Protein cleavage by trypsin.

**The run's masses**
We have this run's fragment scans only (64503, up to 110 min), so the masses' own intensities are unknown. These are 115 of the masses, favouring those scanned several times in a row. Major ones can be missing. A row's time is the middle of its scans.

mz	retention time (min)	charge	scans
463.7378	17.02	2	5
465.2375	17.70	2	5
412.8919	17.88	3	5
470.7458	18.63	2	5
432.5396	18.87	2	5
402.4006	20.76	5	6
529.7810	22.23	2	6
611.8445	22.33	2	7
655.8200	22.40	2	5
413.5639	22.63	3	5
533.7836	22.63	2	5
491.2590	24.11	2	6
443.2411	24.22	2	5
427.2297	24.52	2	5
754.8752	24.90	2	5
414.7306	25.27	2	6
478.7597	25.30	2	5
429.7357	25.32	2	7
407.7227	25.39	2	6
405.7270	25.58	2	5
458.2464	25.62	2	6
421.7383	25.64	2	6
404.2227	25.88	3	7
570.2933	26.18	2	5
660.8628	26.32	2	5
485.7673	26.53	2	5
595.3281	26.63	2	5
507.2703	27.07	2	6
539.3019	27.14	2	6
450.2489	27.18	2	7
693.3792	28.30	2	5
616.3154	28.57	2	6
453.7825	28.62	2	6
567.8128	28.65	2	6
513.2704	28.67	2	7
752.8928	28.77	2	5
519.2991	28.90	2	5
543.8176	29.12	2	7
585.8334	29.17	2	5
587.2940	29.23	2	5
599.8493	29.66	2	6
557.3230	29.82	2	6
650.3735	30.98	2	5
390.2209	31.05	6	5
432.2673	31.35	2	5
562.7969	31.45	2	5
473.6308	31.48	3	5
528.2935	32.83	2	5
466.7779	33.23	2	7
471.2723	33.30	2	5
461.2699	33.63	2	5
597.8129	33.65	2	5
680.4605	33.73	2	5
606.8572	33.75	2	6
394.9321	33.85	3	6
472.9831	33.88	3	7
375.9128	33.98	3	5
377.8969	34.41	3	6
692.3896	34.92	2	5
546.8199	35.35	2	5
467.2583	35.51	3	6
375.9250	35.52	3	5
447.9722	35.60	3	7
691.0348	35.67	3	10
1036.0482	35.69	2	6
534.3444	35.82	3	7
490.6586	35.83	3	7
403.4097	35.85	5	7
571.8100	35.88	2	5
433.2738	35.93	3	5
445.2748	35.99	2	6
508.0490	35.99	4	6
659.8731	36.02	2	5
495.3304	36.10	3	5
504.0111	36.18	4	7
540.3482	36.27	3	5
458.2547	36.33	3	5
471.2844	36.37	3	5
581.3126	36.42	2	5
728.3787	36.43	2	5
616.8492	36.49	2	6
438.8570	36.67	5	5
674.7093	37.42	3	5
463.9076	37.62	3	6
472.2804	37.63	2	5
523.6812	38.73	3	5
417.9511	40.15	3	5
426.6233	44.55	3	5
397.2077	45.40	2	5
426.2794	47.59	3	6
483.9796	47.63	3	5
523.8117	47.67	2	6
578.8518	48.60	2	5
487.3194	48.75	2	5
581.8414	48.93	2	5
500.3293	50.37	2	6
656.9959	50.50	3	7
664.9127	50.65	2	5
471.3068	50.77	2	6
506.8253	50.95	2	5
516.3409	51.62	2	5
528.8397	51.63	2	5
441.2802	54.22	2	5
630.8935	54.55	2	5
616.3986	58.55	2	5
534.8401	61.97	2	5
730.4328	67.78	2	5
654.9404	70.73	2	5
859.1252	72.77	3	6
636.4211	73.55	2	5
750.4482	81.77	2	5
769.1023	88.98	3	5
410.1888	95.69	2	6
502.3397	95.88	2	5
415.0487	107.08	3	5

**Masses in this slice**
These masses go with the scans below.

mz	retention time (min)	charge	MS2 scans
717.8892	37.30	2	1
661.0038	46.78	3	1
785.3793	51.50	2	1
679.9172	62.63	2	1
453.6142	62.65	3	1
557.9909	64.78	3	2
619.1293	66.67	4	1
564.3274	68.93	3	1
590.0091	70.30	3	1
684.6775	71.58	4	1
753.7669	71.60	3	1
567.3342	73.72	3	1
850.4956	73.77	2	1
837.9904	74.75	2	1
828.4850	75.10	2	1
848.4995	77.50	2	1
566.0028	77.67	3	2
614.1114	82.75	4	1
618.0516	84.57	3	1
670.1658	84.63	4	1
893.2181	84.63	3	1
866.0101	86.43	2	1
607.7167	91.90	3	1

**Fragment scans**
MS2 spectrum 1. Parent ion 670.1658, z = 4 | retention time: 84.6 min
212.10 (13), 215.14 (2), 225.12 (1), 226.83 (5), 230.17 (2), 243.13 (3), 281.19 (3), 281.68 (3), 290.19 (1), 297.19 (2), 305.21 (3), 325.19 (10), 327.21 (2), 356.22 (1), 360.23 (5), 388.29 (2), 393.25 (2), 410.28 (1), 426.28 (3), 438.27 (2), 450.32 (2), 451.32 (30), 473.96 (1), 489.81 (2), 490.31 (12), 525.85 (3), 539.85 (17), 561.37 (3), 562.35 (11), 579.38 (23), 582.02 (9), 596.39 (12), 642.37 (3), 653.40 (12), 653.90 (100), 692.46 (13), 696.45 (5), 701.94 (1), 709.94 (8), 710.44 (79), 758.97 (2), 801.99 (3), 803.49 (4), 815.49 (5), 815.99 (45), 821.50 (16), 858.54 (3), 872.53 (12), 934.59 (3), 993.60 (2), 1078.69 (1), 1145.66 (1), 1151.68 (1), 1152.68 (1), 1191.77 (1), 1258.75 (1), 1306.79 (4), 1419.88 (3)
Identified fragments: 451.32 y1 | 579.38 y2 | 290.19 y2++ | 692.46 y3 | 821.50 y4 | 934.59 y5 | 426.28 b2++ | 490.31 b3++ | 1078.69 b4 | 539.85 b4++ | 1191.77 b5 | 596.39 b5++ | 1306.79 b6 | 653.90 b6++ | 1419.88 b7 | 710.44 b7++ | 758.97 b8++ | 815.99 b9++ | 872.53 b10++ | 993.60 b12++ | 561.37 y2-H2O | 562.35 y2-NH3 | 281.68 y2-NH3++ | 803.49 y4-H2O | 701.94 b7-NH3++ | 212.10 int PN | 215.14 int IE-CO | 225.12 int IE-H2O | 243.13 int IE | 325.19 int IPN | 356.22 int LIE | 438.27 int IPNL | 305.21 whole tag
Top hit: [TMTpro]-NK[TMTpro]QVIDIPNLIELQK[TMTpro] (confidence 99%)

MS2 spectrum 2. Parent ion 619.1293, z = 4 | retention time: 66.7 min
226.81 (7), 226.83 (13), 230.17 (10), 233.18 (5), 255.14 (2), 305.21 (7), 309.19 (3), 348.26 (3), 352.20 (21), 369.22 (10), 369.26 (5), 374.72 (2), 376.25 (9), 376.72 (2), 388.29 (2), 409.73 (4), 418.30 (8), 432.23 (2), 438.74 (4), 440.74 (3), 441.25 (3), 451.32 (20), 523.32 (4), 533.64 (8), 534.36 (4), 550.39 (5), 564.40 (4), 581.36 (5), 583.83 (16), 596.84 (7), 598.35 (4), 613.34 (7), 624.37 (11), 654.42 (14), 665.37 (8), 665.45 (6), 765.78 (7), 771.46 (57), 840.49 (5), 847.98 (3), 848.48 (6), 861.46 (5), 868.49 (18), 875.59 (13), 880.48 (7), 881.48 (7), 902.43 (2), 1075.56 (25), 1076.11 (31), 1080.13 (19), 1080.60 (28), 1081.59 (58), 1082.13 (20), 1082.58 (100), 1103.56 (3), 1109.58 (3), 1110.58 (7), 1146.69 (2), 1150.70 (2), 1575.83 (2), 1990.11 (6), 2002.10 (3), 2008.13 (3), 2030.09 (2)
Identified fragments: 451.32 y1 | 564.40 y2 | 665.45 y3 | 875.59 y5 | 654.42 y8++ | 840.49 y11++ | 369.26 b1++ | 583.83 b5++ | 665.37 b6++ | 533.64 b8+++ | 848.48 b9++ | 305.21 whole tag
Top hit: [TMTpro]-K[TMTpro]GQEDYLRPLTLK[TMTpro] (confidence 99%)
Likely interfering peptide: [TMTpro]-AFTPFPPR (2+, m/z 618.86): 369.22 y3 | 523.32 b2 | 613.34 y5 | 624.37 b3 | 861.46 y7 | 868.49 b5

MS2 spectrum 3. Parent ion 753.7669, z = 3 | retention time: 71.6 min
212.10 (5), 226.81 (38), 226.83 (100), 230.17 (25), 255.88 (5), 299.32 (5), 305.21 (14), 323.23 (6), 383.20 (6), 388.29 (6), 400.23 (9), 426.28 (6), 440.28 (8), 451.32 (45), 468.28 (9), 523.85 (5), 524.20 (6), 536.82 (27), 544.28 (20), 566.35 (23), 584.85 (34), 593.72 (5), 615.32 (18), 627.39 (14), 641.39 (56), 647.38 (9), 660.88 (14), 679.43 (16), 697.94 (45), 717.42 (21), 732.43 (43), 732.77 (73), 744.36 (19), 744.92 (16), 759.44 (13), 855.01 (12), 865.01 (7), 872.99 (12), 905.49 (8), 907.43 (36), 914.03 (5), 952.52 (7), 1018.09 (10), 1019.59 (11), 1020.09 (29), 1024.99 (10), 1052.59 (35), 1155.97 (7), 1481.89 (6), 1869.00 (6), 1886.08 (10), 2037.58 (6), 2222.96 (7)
Identified fragments: 451.32 y1 | 566.35 y2 | 679.43 y3 | 468.28 b1 | 536.82 b4++ | 660.88 b6++ | 717.42 b7++ | 440.28 a1 | 732.43 prec-CH4SO+++ | 305.21 whole tag | 732.77 prec-CH4SO+++ iso1
Top hit: [TMTpro]-YGK[TMTpro]DTFLM[Oxidation]IDK[TMTpro] (confidence 99%)
Likely interfering peptide: [TMTpro]-K[TMTpro]NPYGIILSGGPNSVYEAGSPQR (4+, m/z 753.92): 400.23 y3 | 544.28 y5 | 615.32 y6 | 744.36 y7 | 907.43 y8

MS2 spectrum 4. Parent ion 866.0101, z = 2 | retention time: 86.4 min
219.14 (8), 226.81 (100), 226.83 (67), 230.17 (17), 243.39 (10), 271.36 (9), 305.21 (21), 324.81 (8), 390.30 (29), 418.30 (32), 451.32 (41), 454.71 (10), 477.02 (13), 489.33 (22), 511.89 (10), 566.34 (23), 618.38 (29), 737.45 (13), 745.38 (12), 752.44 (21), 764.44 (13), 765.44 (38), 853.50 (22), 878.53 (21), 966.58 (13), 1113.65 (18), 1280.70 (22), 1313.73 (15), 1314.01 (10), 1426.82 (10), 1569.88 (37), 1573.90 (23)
Identified fragments: 451.32 y1 | 566.34 y2 | 752.44 y4 | 853.50 y5 | 966.58 y6 | 1113.65 y7 | 1313.73 y9 | 418.30 b1 | 489.33 b2 | 618.38 b3 | 765.44 b4 | 878.53 b5 | 1280.70 b9 | 390.30 a1 | 737.45 a4 | 305.21 whole tag
Top hit: [TMTpro]-IAEFLTSVDK[TMTpro] (confidence 99%)

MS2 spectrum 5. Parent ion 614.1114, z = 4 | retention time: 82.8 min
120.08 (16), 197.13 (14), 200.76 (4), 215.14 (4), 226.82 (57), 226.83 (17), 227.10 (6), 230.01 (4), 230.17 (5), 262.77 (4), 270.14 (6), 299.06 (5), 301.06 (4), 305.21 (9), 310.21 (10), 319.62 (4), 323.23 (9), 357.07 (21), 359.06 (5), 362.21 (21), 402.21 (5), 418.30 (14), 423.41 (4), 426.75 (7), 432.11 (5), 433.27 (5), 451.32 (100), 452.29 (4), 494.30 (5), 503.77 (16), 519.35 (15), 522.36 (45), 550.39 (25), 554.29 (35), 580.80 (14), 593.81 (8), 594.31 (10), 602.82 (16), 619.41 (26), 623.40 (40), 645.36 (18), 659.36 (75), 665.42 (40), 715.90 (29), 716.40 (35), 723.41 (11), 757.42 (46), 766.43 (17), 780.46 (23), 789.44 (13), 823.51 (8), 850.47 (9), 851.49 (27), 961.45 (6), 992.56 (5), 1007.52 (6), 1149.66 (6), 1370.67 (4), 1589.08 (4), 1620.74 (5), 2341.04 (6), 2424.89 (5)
Identified fragments: 451.32 y1 | 522.36 y2 | 623.40 y3 | 823.51 y5 | 723.41 b3 | 362.21 b3++ | 503.77 b6++ | 554.29 b7++ | 602.82 b8++ | 659.36 b9++ | 715.90 b10++ | 766.43 b11++ | 665.42 y10-NH3++ | 593.81 b8-H2O++ | 757.42 b11-H2O++ | 850.47 b13-H2O++ | 197.13 int LT-H2O | 215.14 int LT | 120.08 immonium F | 305.21 whole tag | 594.31 b8-H2O++ iso1 | 716.40 b10++ iso1
Top hit: [TMTpro]-RFDPADTPILTVSLTAK[TMTpro] (confidence 99%)

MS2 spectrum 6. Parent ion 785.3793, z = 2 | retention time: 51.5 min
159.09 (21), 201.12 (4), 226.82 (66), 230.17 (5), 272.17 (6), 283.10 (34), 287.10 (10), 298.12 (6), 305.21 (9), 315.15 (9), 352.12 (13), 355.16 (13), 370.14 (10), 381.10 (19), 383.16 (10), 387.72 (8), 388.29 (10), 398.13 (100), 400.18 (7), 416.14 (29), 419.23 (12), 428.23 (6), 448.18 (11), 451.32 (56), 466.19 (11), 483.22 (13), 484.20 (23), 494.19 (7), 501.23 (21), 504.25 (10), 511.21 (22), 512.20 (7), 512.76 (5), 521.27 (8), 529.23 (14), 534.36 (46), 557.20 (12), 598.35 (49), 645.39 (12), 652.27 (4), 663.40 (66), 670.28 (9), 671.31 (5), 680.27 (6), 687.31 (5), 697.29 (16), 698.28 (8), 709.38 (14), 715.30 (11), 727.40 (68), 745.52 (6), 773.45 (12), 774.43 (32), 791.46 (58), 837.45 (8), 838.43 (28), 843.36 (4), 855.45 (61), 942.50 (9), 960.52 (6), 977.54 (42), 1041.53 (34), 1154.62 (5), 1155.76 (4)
Identified fragments: 451.32 y1 | 598.35 y2 | 727.40 y3 | 855.45 y4 | 1041.53 y5 | 521.27 y5++ | 1154.62 y6 | 416.14 b4 | 529.23 b5 | 715.30 b6 | 843.36 b7 | 534.36 y2-CH4SO | 663.40 y3-CH4SO | 709.38 y3-H2O | 791.46 y4-CH4SO | 837.45 y4-H2O | 838.43 y4-NH3 | 977.54 y5-CH4SO | 512.76 y5-NH3++ | 283.10 b3-H2O | 398.13 b4-H2O | 511.21 b5-H2O | 512.20 b5-NH3 | 697.29 b6-H2O | 698.28 b6-NH3 | 501.23 a5 | 687.31 a6 | 287.10 int GND | 315.15 int WQ | 400.18 int GNDL | 428.23 int LWQ | 159.09 immonium W | 305.21 whole tag
Top hit: EGNDLWQEM[Oxidation]K[TMTpro] (confidence 99%)

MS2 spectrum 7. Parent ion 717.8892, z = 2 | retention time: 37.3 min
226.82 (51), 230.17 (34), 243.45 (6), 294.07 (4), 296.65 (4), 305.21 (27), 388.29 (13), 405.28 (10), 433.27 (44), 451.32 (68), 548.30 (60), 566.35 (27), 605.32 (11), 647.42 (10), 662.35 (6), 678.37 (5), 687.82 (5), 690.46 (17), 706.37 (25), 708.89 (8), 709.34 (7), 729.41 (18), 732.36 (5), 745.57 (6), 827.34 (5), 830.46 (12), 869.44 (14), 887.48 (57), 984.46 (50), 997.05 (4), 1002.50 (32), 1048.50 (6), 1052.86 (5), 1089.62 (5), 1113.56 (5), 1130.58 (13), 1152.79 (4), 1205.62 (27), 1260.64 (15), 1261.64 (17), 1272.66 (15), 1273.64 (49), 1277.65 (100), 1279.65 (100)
Identified fragments: 451.32 y1 | 566.35 y2 | 729.41 y3 | 830.46 y4 | 887.48 y5 | 1002.50 y6 | 433.27 b1 | 548.30 b2 | 605.32 b3 | 706.37 b4 | 869.44 b5 | 984.46 b6 | 405.28 a1 | 678.37 a4 | 708.89 prec-H2O++ | 305.21 whole tag
Top hit: [TMTpro]-QDGTYDK[TMTpro] (confidence 99%)

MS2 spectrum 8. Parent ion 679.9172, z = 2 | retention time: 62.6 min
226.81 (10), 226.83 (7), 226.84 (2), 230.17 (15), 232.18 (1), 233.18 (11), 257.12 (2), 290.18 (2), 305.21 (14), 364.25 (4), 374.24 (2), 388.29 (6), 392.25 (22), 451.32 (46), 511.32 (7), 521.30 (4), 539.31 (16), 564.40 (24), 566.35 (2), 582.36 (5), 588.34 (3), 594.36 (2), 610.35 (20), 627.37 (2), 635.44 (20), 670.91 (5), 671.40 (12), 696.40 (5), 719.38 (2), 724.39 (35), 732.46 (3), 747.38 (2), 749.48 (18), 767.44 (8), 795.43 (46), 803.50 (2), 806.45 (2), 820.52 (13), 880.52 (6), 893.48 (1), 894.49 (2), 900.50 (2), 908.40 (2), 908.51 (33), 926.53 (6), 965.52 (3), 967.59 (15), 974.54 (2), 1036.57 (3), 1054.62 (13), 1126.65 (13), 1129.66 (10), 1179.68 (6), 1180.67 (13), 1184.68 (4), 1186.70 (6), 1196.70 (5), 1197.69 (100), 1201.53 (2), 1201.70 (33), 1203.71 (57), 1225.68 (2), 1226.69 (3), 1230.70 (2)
Identified fragments: 451.32 y1 | 564.40 y2 | 635.44 y3 | 749.48 y4 | 820.52 y5 | 967.59 y6 | 392.25 b1 | 539.31 b2 | 610.35 b3 | 724.39 b4 | 795.43 b5 | 908.51 b6 | 732.46 y4-NH3 | 803.50 y5-NH3 | 521.30 b2-H2O | 364.25 a1 | 511.32 a2 | 582.36 a3 | 696.40 a4 | 767.44 a5 | 880.52 a6 | 670.91 prec-H2O++ | 671.40 prec-NH3++ | 257.12 int ANA | 305.21 whole tag
Top hit: [TMTpro]-SFANALK[TMTpro] (confidence 99%)

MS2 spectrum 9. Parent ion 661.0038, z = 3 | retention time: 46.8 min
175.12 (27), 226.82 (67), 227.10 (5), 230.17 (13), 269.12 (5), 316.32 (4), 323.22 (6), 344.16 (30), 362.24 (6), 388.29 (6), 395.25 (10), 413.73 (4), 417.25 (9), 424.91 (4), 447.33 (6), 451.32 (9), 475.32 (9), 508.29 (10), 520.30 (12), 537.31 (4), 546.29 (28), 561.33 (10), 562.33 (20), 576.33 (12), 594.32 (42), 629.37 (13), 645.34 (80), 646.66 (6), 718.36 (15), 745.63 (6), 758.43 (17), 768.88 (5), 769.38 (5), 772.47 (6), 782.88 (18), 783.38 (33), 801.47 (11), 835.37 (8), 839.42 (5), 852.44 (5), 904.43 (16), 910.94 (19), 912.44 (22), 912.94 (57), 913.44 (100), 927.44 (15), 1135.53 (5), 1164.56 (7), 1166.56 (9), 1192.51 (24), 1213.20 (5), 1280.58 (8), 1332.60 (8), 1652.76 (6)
Identified fragments: 175.12 y1 | 417.25 y3 | 546.29 y4 | 835.37 y7 | 1192.51 y10 | 520.30 b2 | 395.25 b4++ | 508.29 b6++ | 718.36 b10++ | 782.88 b11++ | 839.42 b12++ | 772.47 b4-NH3 | 783.38 b11++ iso1
Top hit: [TMTpro]-NTLRPEMSSDEIER (confidence 99%)

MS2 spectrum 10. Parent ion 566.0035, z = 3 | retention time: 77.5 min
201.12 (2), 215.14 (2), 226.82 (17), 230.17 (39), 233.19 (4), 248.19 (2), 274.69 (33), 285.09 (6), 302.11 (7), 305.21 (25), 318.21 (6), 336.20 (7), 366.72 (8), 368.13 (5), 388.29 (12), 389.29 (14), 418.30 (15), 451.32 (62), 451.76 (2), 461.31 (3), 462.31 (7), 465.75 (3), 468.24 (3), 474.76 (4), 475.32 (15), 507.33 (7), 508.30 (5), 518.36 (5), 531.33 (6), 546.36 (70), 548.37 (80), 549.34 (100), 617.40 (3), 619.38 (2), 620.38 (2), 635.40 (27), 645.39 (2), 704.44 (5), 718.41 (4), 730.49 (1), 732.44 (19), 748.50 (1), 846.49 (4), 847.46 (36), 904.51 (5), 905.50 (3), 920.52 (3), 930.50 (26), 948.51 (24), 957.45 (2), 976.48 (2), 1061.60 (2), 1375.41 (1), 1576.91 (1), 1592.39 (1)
Identified fragments: 451.32 y1 | 548.37 y2 | 274.69 y2++ | 635.40 y3 | 318.21 y3++ | 748.50 y4 | 418.30 b1 | 475.32 b2 | 546.36 b3 | 732.44 b4 | 847.46 b5 | 948.51 b6 | 1061.60 b7 | 617.40 y3-H2O | 930.50 b6-H2O | 518.36 a3 | 704.44 a4 | 920.52 a6 | 201.12 int LS | 215.14 int TL | 302.11 int WD | 305.21 whole tag
Top hit: [TMTpro]-LGAWDTLSPK[TMTpro] (confidence 99%)

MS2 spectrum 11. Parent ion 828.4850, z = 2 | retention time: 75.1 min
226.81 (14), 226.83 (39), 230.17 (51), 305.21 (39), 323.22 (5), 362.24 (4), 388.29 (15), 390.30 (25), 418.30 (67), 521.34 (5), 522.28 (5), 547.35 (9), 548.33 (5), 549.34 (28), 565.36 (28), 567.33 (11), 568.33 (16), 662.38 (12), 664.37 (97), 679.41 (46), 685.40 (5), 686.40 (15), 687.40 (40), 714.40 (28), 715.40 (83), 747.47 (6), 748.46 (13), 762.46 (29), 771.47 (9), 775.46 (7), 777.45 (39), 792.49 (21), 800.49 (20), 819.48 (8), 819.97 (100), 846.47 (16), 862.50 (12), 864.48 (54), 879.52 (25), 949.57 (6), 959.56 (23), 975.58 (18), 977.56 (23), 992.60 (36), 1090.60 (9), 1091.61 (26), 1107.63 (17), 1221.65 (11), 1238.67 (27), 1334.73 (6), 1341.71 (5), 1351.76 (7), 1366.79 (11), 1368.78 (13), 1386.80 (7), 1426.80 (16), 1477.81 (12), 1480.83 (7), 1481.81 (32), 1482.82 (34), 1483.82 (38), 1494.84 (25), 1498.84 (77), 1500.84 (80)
Identified fragments: 565.36 y2 | 679.41 y3 | 792.49 y4 | 879.52 y5 | 992.60 y6 | 1107.63 y7 | 1238.67 y8 | 418.30 b1 | 549.34 b2 | 664.37 b3 | 777.45 b4 | 864.48 b5 | 977.56 b6 | 1091.61 b7 | 762.46 b8++ | 547.35 y2-H2O | 548.33 y2-NH3 | 662.38 y3-NH3 | 775.46 y4-NH3 | 862.50 y5-NH3 | 975.58 y6-NH3 | 1090.60 y7-NH3 | 1221.65 y8-NH3 | 846.47 b5-H2O | 959.56 b6-H2O | 390.30 a1 | 521.34 a2 | 949.57 a6 | 819.48 prec-H2O++ | 819.97 prec-NH3++ | 747.47 int SINK[TMTpro] | 305.21 whole tag
Top hit: [TMTpro]-LMDLSINK[TMTpro]N (confidence 99%)

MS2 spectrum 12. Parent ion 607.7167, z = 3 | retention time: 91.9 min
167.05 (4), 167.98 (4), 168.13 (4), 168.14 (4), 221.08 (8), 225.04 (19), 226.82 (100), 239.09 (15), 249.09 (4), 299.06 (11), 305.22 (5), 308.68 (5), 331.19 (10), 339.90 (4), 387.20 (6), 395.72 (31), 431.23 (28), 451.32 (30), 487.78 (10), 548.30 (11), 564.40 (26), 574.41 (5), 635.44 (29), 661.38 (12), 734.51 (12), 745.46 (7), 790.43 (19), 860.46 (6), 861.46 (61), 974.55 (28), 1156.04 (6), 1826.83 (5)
Identified fragments: 451.32 y1 | 564.40 y2 | 635.44 y3 | 734.51 y4 | 548.30 b2 | 661.38 b3 | 790.43 b4 | 861.46 b5 | 974.55 b6 | 305.22 whole tag
Top hit: [TMTpro]-ENLEALLVALK[TMTpro] (confidence 99%)

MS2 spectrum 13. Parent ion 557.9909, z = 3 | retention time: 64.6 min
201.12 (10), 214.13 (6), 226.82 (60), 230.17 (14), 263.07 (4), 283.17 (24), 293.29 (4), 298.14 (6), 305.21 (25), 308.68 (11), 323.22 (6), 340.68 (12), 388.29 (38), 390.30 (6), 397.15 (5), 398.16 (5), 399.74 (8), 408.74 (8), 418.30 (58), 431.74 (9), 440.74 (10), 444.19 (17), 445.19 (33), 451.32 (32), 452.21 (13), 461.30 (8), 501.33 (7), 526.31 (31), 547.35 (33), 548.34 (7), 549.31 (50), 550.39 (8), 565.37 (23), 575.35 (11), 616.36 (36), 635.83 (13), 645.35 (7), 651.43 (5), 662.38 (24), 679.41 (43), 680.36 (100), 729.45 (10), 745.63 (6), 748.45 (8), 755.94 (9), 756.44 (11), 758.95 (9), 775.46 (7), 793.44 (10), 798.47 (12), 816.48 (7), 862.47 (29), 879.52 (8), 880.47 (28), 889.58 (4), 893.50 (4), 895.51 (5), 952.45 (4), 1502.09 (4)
Against scan 11, this peptide measures about 16.00 Da heavier. Shared peaks include that scan's b1, y2, y3 and y5. Shifted by that mass: scan 11's b3 to 680.36, b4 to 793.44, b5 to 880.47.
Identified fragments: 565.37 y2 | 679.41 y3 | 879.52 y5 | 418.30 b1 | 680.36 b3 | 793.44 b4 | 880.47 b5 | 547.35 y2-H2O | 548.34 y2-NH3 | 662.38 y3-NH3 | 775.46 y4-NH3 | 501.33 b2-CH4SO | 616.36 b3-CH4SO | 729.45 b4-CH4SO | 816.48 b5-CH4SO | 862.47 b5-H2O | 390.30 a1 | 305.21 whole tag
Top hit: [TMTpro]-LM[Oxidation]DLSINK[TMTpro]N (confidence 99%)

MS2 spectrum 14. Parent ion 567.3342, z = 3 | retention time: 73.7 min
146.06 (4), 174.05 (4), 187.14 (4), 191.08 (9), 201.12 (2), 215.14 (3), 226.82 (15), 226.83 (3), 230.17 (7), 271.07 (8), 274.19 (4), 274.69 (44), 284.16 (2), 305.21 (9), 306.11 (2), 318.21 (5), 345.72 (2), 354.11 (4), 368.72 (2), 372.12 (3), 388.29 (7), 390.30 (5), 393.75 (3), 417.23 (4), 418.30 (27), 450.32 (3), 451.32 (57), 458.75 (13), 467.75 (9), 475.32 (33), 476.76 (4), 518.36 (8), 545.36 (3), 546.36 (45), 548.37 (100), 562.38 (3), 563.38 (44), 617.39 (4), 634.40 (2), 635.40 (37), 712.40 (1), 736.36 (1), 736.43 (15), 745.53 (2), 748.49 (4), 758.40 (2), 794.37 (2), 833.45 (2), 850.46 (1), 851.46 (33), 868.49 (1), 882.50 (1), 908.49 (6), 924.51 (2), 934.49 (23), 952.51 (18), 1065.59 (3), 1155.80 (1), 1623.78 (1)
Relative to scan 10, this peptide measures about 3.99 Da heavier. Shared peaks include that scan's b2, b3, y1, y2, y2++, y3, y3++ and y4. Moved by the same mass: scan 10's b4 to 736.43, b5 to 851.46, b6 to 952.51, b7 to 1065.59.
Identified fragments: 451.32 y1 | 548.37 y2 | 274.69 y2++ | 635.40 y3 | 318.21 y3++ | 748.49 y4 | 418.30 b1 | 475.32 b2 | 546.36 b3 | 736.43 b4 | 851.46 b5 | 952.51 b6 | 1065.59 b7 | 617.39 y3-H2O | 833.45 b5-H2O | 934.49 b6-H2O | 390.30 a1 | 518.36 a3 | 924.51 a6 | 187.14 int TL-CO | 201.12 int LS | 215.14 int TL | 306.11 int W[Trp->Kynurenin]D | 305.21 whole tag
Top hit: [TMTpro]-LGAW[Trp->Kynurenin]DTLSPK[TMTpro] (confidence 90%)

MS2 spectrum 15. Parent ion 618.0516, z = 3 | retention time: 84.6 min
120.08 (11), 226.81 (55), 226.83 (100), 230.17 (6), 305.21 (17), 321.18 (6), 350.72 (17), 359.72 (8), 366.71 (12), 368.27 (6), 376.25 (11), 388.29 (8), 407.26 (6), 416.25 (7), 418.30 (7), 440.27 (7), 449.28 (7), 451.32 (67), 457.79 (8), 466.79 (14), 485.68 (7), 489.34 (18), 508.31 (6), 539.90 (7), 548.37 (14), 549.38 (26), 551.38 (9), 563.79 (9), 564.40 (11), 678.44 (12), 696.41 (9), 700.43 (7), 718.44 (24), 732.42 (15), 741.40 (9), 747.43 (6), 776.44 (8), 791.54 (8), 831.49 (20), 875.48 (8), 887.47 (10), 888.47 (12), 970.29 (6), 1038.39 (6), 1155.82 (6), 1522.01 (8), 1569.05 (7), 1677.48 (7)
Identified fragments: 451.32 y1 | 564.40 y2 | 678.44 y3 | 791.54 y4 | 376.25 b1 | 489.34 b2 | 718.44 b4 | 700.43 b4-H2O | 305.21 whole tag
Top hit: [TMTpro]-ALQTLTELNLK[TMTpro] (confidence 99%)

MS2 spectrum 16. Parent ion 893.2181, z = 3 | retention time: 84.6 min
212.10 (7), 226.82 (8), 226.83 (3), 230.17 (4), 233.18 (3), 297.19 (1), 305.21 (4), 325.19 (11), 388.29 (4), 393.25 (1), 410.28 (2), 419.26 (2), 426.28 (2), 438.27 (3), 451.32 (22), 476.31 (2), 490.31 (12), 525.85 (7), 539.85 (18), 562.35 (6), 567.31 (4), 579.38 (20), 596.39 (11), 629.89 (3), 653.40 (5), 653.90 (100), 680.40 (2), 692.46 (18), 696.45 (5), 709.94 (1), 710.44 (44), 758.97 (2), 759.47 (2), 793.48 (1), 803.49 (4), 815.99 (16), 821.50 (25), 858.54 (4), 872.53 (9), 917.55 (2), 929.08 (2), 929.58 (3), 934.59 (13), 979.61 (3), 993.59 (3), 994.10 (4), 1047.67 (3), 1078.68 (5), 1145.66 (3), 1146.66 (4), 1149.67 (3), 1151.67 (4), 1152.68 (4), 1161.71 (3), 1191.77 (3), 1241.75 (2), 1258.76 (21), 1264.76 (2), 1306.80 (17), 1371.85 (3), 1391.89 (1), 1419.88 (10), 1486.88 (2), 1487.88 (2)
The same neutral mass as scan 1, at another charge and at about the same time. The peaks in common include that scan's b9++, b10++, b12++, y1, y2, y3, y4 and y5.
Identified fragments: 451.32 y1 | 579.38 y2 | 692.46 y3 | 821.50 y4 | 934.59 y5 | 1047.67 y6 | 1161.71 y7 | 1258.76 y8 | 629.89 y8++ | 1371.85 y9 | 1486.88 y10 | 419.26 b1 | 426.28 b2++ | 979.61 b3 | 490.31 b3++ | 1078.68 b4 | 539.85 b4++ | 1191.77 b5 | 596.39 b5++ | 1306.80 b6 | 653.90 b6++ | 1419.88 b7 | 710.44 b7++ | 758.97 b8++ | 815.99 b9++ | 872.53 b10++ | 929.08 b11++ | 993.59 b12++ | 562.35 y2-NH3 | 803.49 y4-H2O | 917.55 y5-NH3 | 1241.75 y8-NH3 | 1391.89 a7 | 212.10 int PN | 325.19 int IPN | 438.27 int IPNL | 567.31 int PNLIE | 680.40 int PNLIEL | 305.21 whole tag | 759.47 b8++ iso1 | 929.58 b11++ iso1 | 994.10 b12++ iso1 | 1487.88 y10 iso1
Top hit: [TMTpro]-NK[TMTpro]QVIDIPNLIELQK[TMTpro] (confidence 99%)

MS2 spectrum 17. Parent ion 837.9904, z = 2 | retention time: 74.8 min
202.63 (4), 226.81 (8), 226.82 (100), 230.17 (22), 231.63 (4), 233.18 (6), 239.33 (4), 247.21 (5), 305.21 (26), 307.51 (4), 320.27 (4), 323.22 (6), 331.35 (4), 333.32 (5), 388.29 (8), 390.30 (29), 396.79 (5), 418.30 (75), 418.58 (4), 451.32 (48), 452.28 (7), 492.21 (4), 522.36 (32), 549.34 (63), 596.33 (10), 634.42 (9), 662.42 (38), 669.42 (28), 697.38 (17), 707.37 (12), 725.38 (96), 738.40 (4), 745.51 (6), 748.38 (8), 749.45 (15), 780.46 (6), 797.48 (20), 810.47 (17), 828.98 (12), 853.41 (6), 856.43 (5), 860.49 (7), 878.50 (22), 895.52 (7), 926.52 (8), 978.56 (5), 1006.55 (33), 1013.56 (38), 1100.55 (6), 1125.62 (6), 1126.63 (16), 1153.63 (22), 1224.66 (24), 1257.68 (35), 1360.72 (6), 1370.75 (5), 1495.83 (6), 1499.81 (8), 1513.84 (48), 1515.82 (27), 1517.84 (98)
Identified fragments: 451.32 y1 | 522.36 y2 | 669.42 y3 | 797.48 y4 | 926.52 y5 | 1013.56 y6 | 1126.63 y7 | 1257.68 y8 | 418.30 b1 | 549.34 b2 | 662.42 b3 | 749.45 b4 | 878.50 b5 | 1006.55 b6 | 1153.63 b7 | 1224.66 b8 | 780.46 y4-NH3 | 860.49 b5-H2O | 390.30 a1 | 634.42 a3 | 978.56 a6 | 1125.62 a7 | 828.98 prec-H2O++ | 492.21 int SEQF | 305.21 whole tag
Top hit: [TMTpro]-IMISEQFAK[TMTpro] (confidence 99%)

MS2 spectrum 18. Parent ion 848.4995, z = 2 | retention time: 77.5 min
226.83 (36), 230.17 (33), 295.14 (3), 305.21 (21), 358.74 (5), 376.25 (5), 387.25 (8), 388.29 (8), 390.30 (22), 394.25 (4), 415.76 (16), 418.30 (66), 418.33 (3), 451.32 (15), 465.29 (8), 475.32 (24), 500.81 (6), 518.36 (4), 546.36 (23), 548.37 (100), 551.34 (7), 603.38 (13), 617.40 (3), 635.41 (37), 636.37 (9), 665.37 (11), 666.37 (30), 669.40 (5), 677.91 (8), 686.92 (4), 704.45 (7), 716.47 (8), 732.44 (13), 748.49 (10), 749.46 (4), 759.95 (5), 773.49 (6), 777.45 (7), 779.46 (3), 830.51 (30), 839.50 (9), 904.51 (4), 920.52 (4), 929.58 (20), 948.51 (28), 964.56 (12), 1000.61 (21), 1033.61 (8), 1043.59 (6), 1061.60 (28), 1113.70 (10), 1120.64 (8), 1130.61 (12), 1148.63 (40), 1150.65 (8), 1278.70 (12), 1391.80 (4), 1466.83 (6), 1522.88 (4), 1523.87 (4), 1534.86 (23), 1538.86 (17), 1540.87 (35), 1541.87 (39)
Same neutral mass as scan 10, in a different charge state and at about the same time. Shared peaks include that scan's b3, b4, b6, b7, y1, y2, y3 and y4.
Identified fragments: 451.32 y1 | 548.37 y2 | 635.41 y3 | 748.49 y4 | 964.56 y6 | 1150.65 y7 | 1278.70 y9 | 418.30 b1 | 475.32 b2 | 546.36 b3 | 732.44 b4 | 948.51 b6 | 1061.60 b7 | 1148.63 b8 | 617.40 y3-H2O | 1043.59 b7-H2O | 1130.61 b8-H2O | 390.30 a1 | 518.36 a3 | 704.45 a4 | 920.52 a6 | 839.50 prec-H2O++ | 305.21 whole tag
Top hit: [TMTpro]-LGAWDTLSPK[TMTpro] (confidence 99%)

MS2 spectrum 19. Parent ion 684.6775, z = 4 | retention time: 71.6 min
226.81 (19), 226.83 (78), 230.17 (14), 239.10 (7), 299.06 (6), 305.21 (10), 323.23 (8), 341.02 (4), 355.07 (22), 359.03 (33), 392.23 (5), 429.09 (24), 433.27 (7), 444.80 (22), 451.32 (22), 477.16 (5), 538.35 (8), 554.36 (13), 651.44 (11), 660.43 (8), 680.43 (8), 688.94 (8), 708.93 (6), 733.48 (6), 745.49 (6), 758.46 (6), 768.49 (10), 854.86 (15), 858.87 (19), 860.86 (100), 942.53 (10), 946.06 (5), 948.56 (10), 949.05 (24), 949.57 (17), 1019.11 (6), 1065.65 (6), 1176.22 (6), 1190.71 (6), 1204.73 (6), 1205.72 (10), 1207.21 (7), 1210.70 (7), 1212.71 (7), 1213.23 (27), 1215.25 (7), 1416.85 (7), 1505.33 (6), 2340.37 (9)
Identified fragments: 444.80 y5++ | 680.43 y9++ | 1416.85 y10 | 708.93 y10++ | 758.46 y11++ | 768.49 y15+++ | 433.27 b1 | 554.36 b4++ | 660.43 b6++ | 688.94 b7++ | 745.49 b8++ | 305.21 whole tag
Top hit: [TMTpro]-QLEK[TMTpro]IVGLQTEAPLK[TMTpro]R (confidence 90%)

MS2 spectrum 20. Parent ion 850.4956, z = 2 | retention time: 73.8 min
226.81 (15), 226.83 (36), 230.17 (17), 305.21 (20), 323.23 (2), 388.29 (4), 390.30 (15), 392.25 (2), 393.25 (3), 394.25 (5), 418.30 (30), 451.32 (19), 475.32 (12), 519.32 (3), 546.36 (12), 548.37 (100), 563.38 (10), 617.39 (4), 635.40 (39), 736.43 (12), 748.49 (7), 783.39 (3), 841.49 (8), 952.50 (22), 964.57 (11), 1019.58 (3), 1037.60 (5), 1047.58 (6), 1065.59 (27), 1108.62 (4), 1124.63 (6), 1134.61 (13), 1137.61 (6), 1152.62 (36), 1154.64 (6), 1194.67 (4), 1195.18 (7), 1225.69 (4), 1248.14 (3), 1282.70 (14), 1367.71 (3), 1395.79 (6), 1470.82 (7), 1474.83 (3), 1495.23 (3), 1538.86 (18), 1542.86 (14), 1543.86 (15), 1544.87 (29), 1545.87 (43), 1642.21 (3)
The same neutral mass as scan 14, in a different charge state and at about the same time. Recurring here: scan 14's b3, b4, b6, b7, y1, y2, y3 and y4.
Identified fragments: 451.32 y1 | 548.37 y2 | 635.40 y3 | 748.49 y4 | 964.57 y6 | 1154.64 y7 | 1225.69 y8 | 1282.70 y9 | 418.30 b1 | 475.32 b2 | 546.36 b3 | 736.43 b4 | 952.50 b6 | 1065.59 b7 | 1152.62 b8 | 617.39 y3-H2O | 1137.61 y7-NH3 | 1047.58 b7-H2O | 1134.61 b8-H2O | 390.30 a1 | 1037.60 a7 | 1124.63 a8 | 841.49 prec-H2O++ | 305.21 whole tag
Top hit: [TMTpro]-LGAW[Trp->Kynurenin]DTLSPK[TMTpro] (confidence 90%)

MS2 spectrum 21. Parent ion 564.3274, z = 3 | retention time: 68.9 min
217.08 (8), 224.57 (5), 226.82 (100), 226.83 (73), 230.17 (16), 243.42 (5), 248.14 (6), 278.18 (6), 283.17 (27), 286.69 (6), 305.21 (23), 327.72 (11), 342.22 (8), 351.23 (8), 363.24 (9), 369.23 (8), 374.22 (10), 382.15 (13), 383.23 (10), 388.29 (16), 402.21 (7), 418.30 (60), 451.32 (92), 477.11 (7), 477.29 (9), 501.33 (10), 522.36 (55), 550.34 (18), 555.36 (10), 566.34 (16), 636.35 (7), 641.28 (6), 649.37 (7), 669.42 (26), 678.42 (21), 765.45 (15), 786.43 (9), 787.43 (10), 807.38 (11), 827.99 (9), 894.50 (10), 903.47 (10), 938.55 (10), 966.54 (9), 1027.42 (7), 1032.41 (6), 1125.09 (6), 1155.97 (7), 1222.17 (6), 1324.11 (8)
Against scan 17, this peptide measures about 15.99 Da heavier. Shared peaks include scan 17's b1, y1, y2 and y3. Moved by the same mass: that scan's b3 to 678.42, b4 to 765.45, b5 to 894.50.
Identified fragments: 451.32 y1 | 522.36 y2 | 669.42 y3 | 418.30 b1 | 678.42 b3 | 765.45 b4 | 894.50 b5 | 501.33 b2-CH4SO | 305.21 whole tag
Top hit: [TMTpro]-IM[Oxidation]ISEQFAK[TMTpro] (confidence 99%)

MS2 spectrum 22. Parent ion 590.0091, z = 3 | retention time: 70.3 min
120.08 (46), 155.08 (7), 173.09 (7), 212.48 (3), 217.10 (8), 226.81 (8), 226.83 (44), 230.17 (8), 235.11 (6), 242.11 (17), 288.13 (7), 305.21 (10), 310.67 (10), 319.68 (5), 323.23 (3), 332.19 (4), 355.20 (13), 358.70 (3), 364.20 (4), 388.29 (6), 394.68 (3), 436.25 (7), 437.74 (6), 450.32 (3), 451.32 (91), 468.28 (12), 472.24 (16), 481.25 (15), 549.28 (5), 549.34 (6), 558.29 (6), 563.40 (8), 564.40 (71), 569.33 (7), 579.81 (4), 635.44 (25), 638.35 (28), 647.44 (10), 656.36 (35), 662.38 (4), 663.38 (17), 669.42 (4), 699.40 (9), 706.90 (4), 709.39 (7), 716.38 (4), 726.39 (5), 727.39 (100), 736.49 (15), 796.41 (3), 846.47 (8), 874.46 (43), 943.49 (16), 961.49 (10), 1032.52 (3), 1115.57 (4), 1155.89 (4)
Identified fragments: 451.32 y1 | 564.40 y2 | 635.44 y3 | 736.49 y4 | 468.28 b1 | 569.33 b2 | 656.36 b3 | 727.39 b4 | 874.46 b5 | 961.49 b6 | 1032.52 b7 | 638.35 b3-H2O | 709.39 b4-H2O | 943.49 b6-H2O | 1115.57 b8-H2O | 699.40 a4 | 846.47 a5 | 155.08 int AT-H2O | 173.09 int AT | 217.10 int FS-H2O | 235.11 int FS | 120.08 immonium F | 305.21 whole tag
Top hit: [TMTpro]-YTSAFSATALK[TMTpro] (confidence 99%)

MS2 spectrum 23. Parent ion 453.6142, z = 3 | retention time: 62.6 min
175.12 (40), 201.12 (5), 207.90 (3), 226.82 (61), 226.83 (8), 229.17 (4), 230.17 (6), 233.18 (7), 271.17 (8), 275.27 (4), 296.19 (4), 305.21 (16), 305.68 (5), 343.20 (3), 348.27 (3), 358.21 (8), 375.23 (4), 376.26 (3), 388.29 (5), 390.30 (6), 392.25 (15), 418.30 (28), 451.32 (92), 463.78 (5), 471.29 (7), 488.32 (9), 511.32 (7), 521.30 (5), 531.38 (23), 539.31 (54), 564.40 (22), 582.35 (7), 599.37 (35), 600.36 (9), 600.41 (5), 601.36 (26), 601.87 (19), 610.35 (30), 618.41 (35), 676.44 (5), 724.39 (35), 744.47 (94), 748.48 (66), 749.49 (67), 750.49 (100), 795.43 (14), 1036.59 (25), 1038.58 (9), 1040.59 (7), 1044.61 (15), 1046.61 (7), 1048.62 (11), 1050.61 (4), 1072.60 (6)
The same neutral mass as scan 8, in a different charge state and at about the same time. The peaks in common include that scan's b1, b2, b3, b4, b5, y1, y2 and y4.
Identified fragments: 451.32 y1 | 564.40 y2 | 749.49 y4 | 392.25 b1 | 539.31 b2 | 610.35 b3 | 724.39 b4 | 795.43 b5 | 618.41 y3-NH3 | 521.30 b2-H2O | 511.32 a2 | 582.35 a3 | 305.21 whole tag
Top hit: [TMTpro]-SFANALK[TMTpro] (confidence 98%)

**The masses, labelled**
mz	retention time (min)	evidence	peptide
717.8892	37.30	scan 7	[TMTpro]-QDGTYDK[TMTpro]
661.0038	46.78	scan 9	[TMTpro]-NTLRPEMSSDEIER
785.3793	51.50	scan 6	EGNDLWQEM[Oxidation]K[TMTpro]
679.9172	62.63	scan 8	[TMTpro]-SFANALK[TMTpro]
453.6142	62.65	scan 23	[TMTpro]-SFANALK[TMTpro]
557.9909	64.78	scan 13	[TMTpro]-LM[Oxidation]DLSINK[TMTpro]N
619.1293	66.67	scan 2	[TMTpro]-K[TMTpro]GQEDYLRPLTLK[TMTpro]
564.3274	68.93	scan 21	[TMTpro]-IM[Oxidation]ISEQFAK[TMTpro]
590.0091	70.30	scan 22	[TMTpro]-YTSAFSATALK[TMTpro]
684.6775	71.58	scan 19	[TMTpro]-QLEK[TMTpro]IVGLQTEAPLK[TMTpro]R
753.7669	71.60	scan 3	[TMTpro]-YGK[TMTpro]DTFLM[Oxidation]IDK[TMTpro]
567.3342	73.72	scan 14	[TMTpro]-LGAW[Trp->Kynurenin]DTLSPK[TMTpro]
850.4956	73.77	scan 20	[TMTpro]-LGAW[Trp->Kynurenin]DTLSPK[TMTpro]
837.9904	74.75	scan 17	[TMTpro]-IMISEQFAK[TMTpro]
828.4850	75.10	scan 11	[TMTpro]-LMDLSINK[TMTpro]N
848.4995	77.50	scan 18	[TMTpro]-LGAWDTLSPK[TMTpro]
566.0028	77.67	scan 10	[TMTpro]-LGAWDTLSPK[TMTpro]
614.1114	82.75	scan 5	[TMTpro]-RFDPADTPILTVSLTAK[TMTpro]
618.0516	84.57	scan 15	[TMTpro]-ALQTLTELNLK[TMTpro]
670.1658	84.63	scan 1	[TMTpro]-NK[TMTpro]QVIDIPNLIELQK[TMTpro]
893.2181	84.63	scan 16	[TMTpro]-NK[TMTpro]QVIDIPNLIELQK[TMTpro]
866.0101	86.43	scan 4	[TMTpro]-IAEFLTSVDK[TMTpro]
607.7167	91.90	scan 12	[TMTpro]-ENLEALLVALK[TMTpro]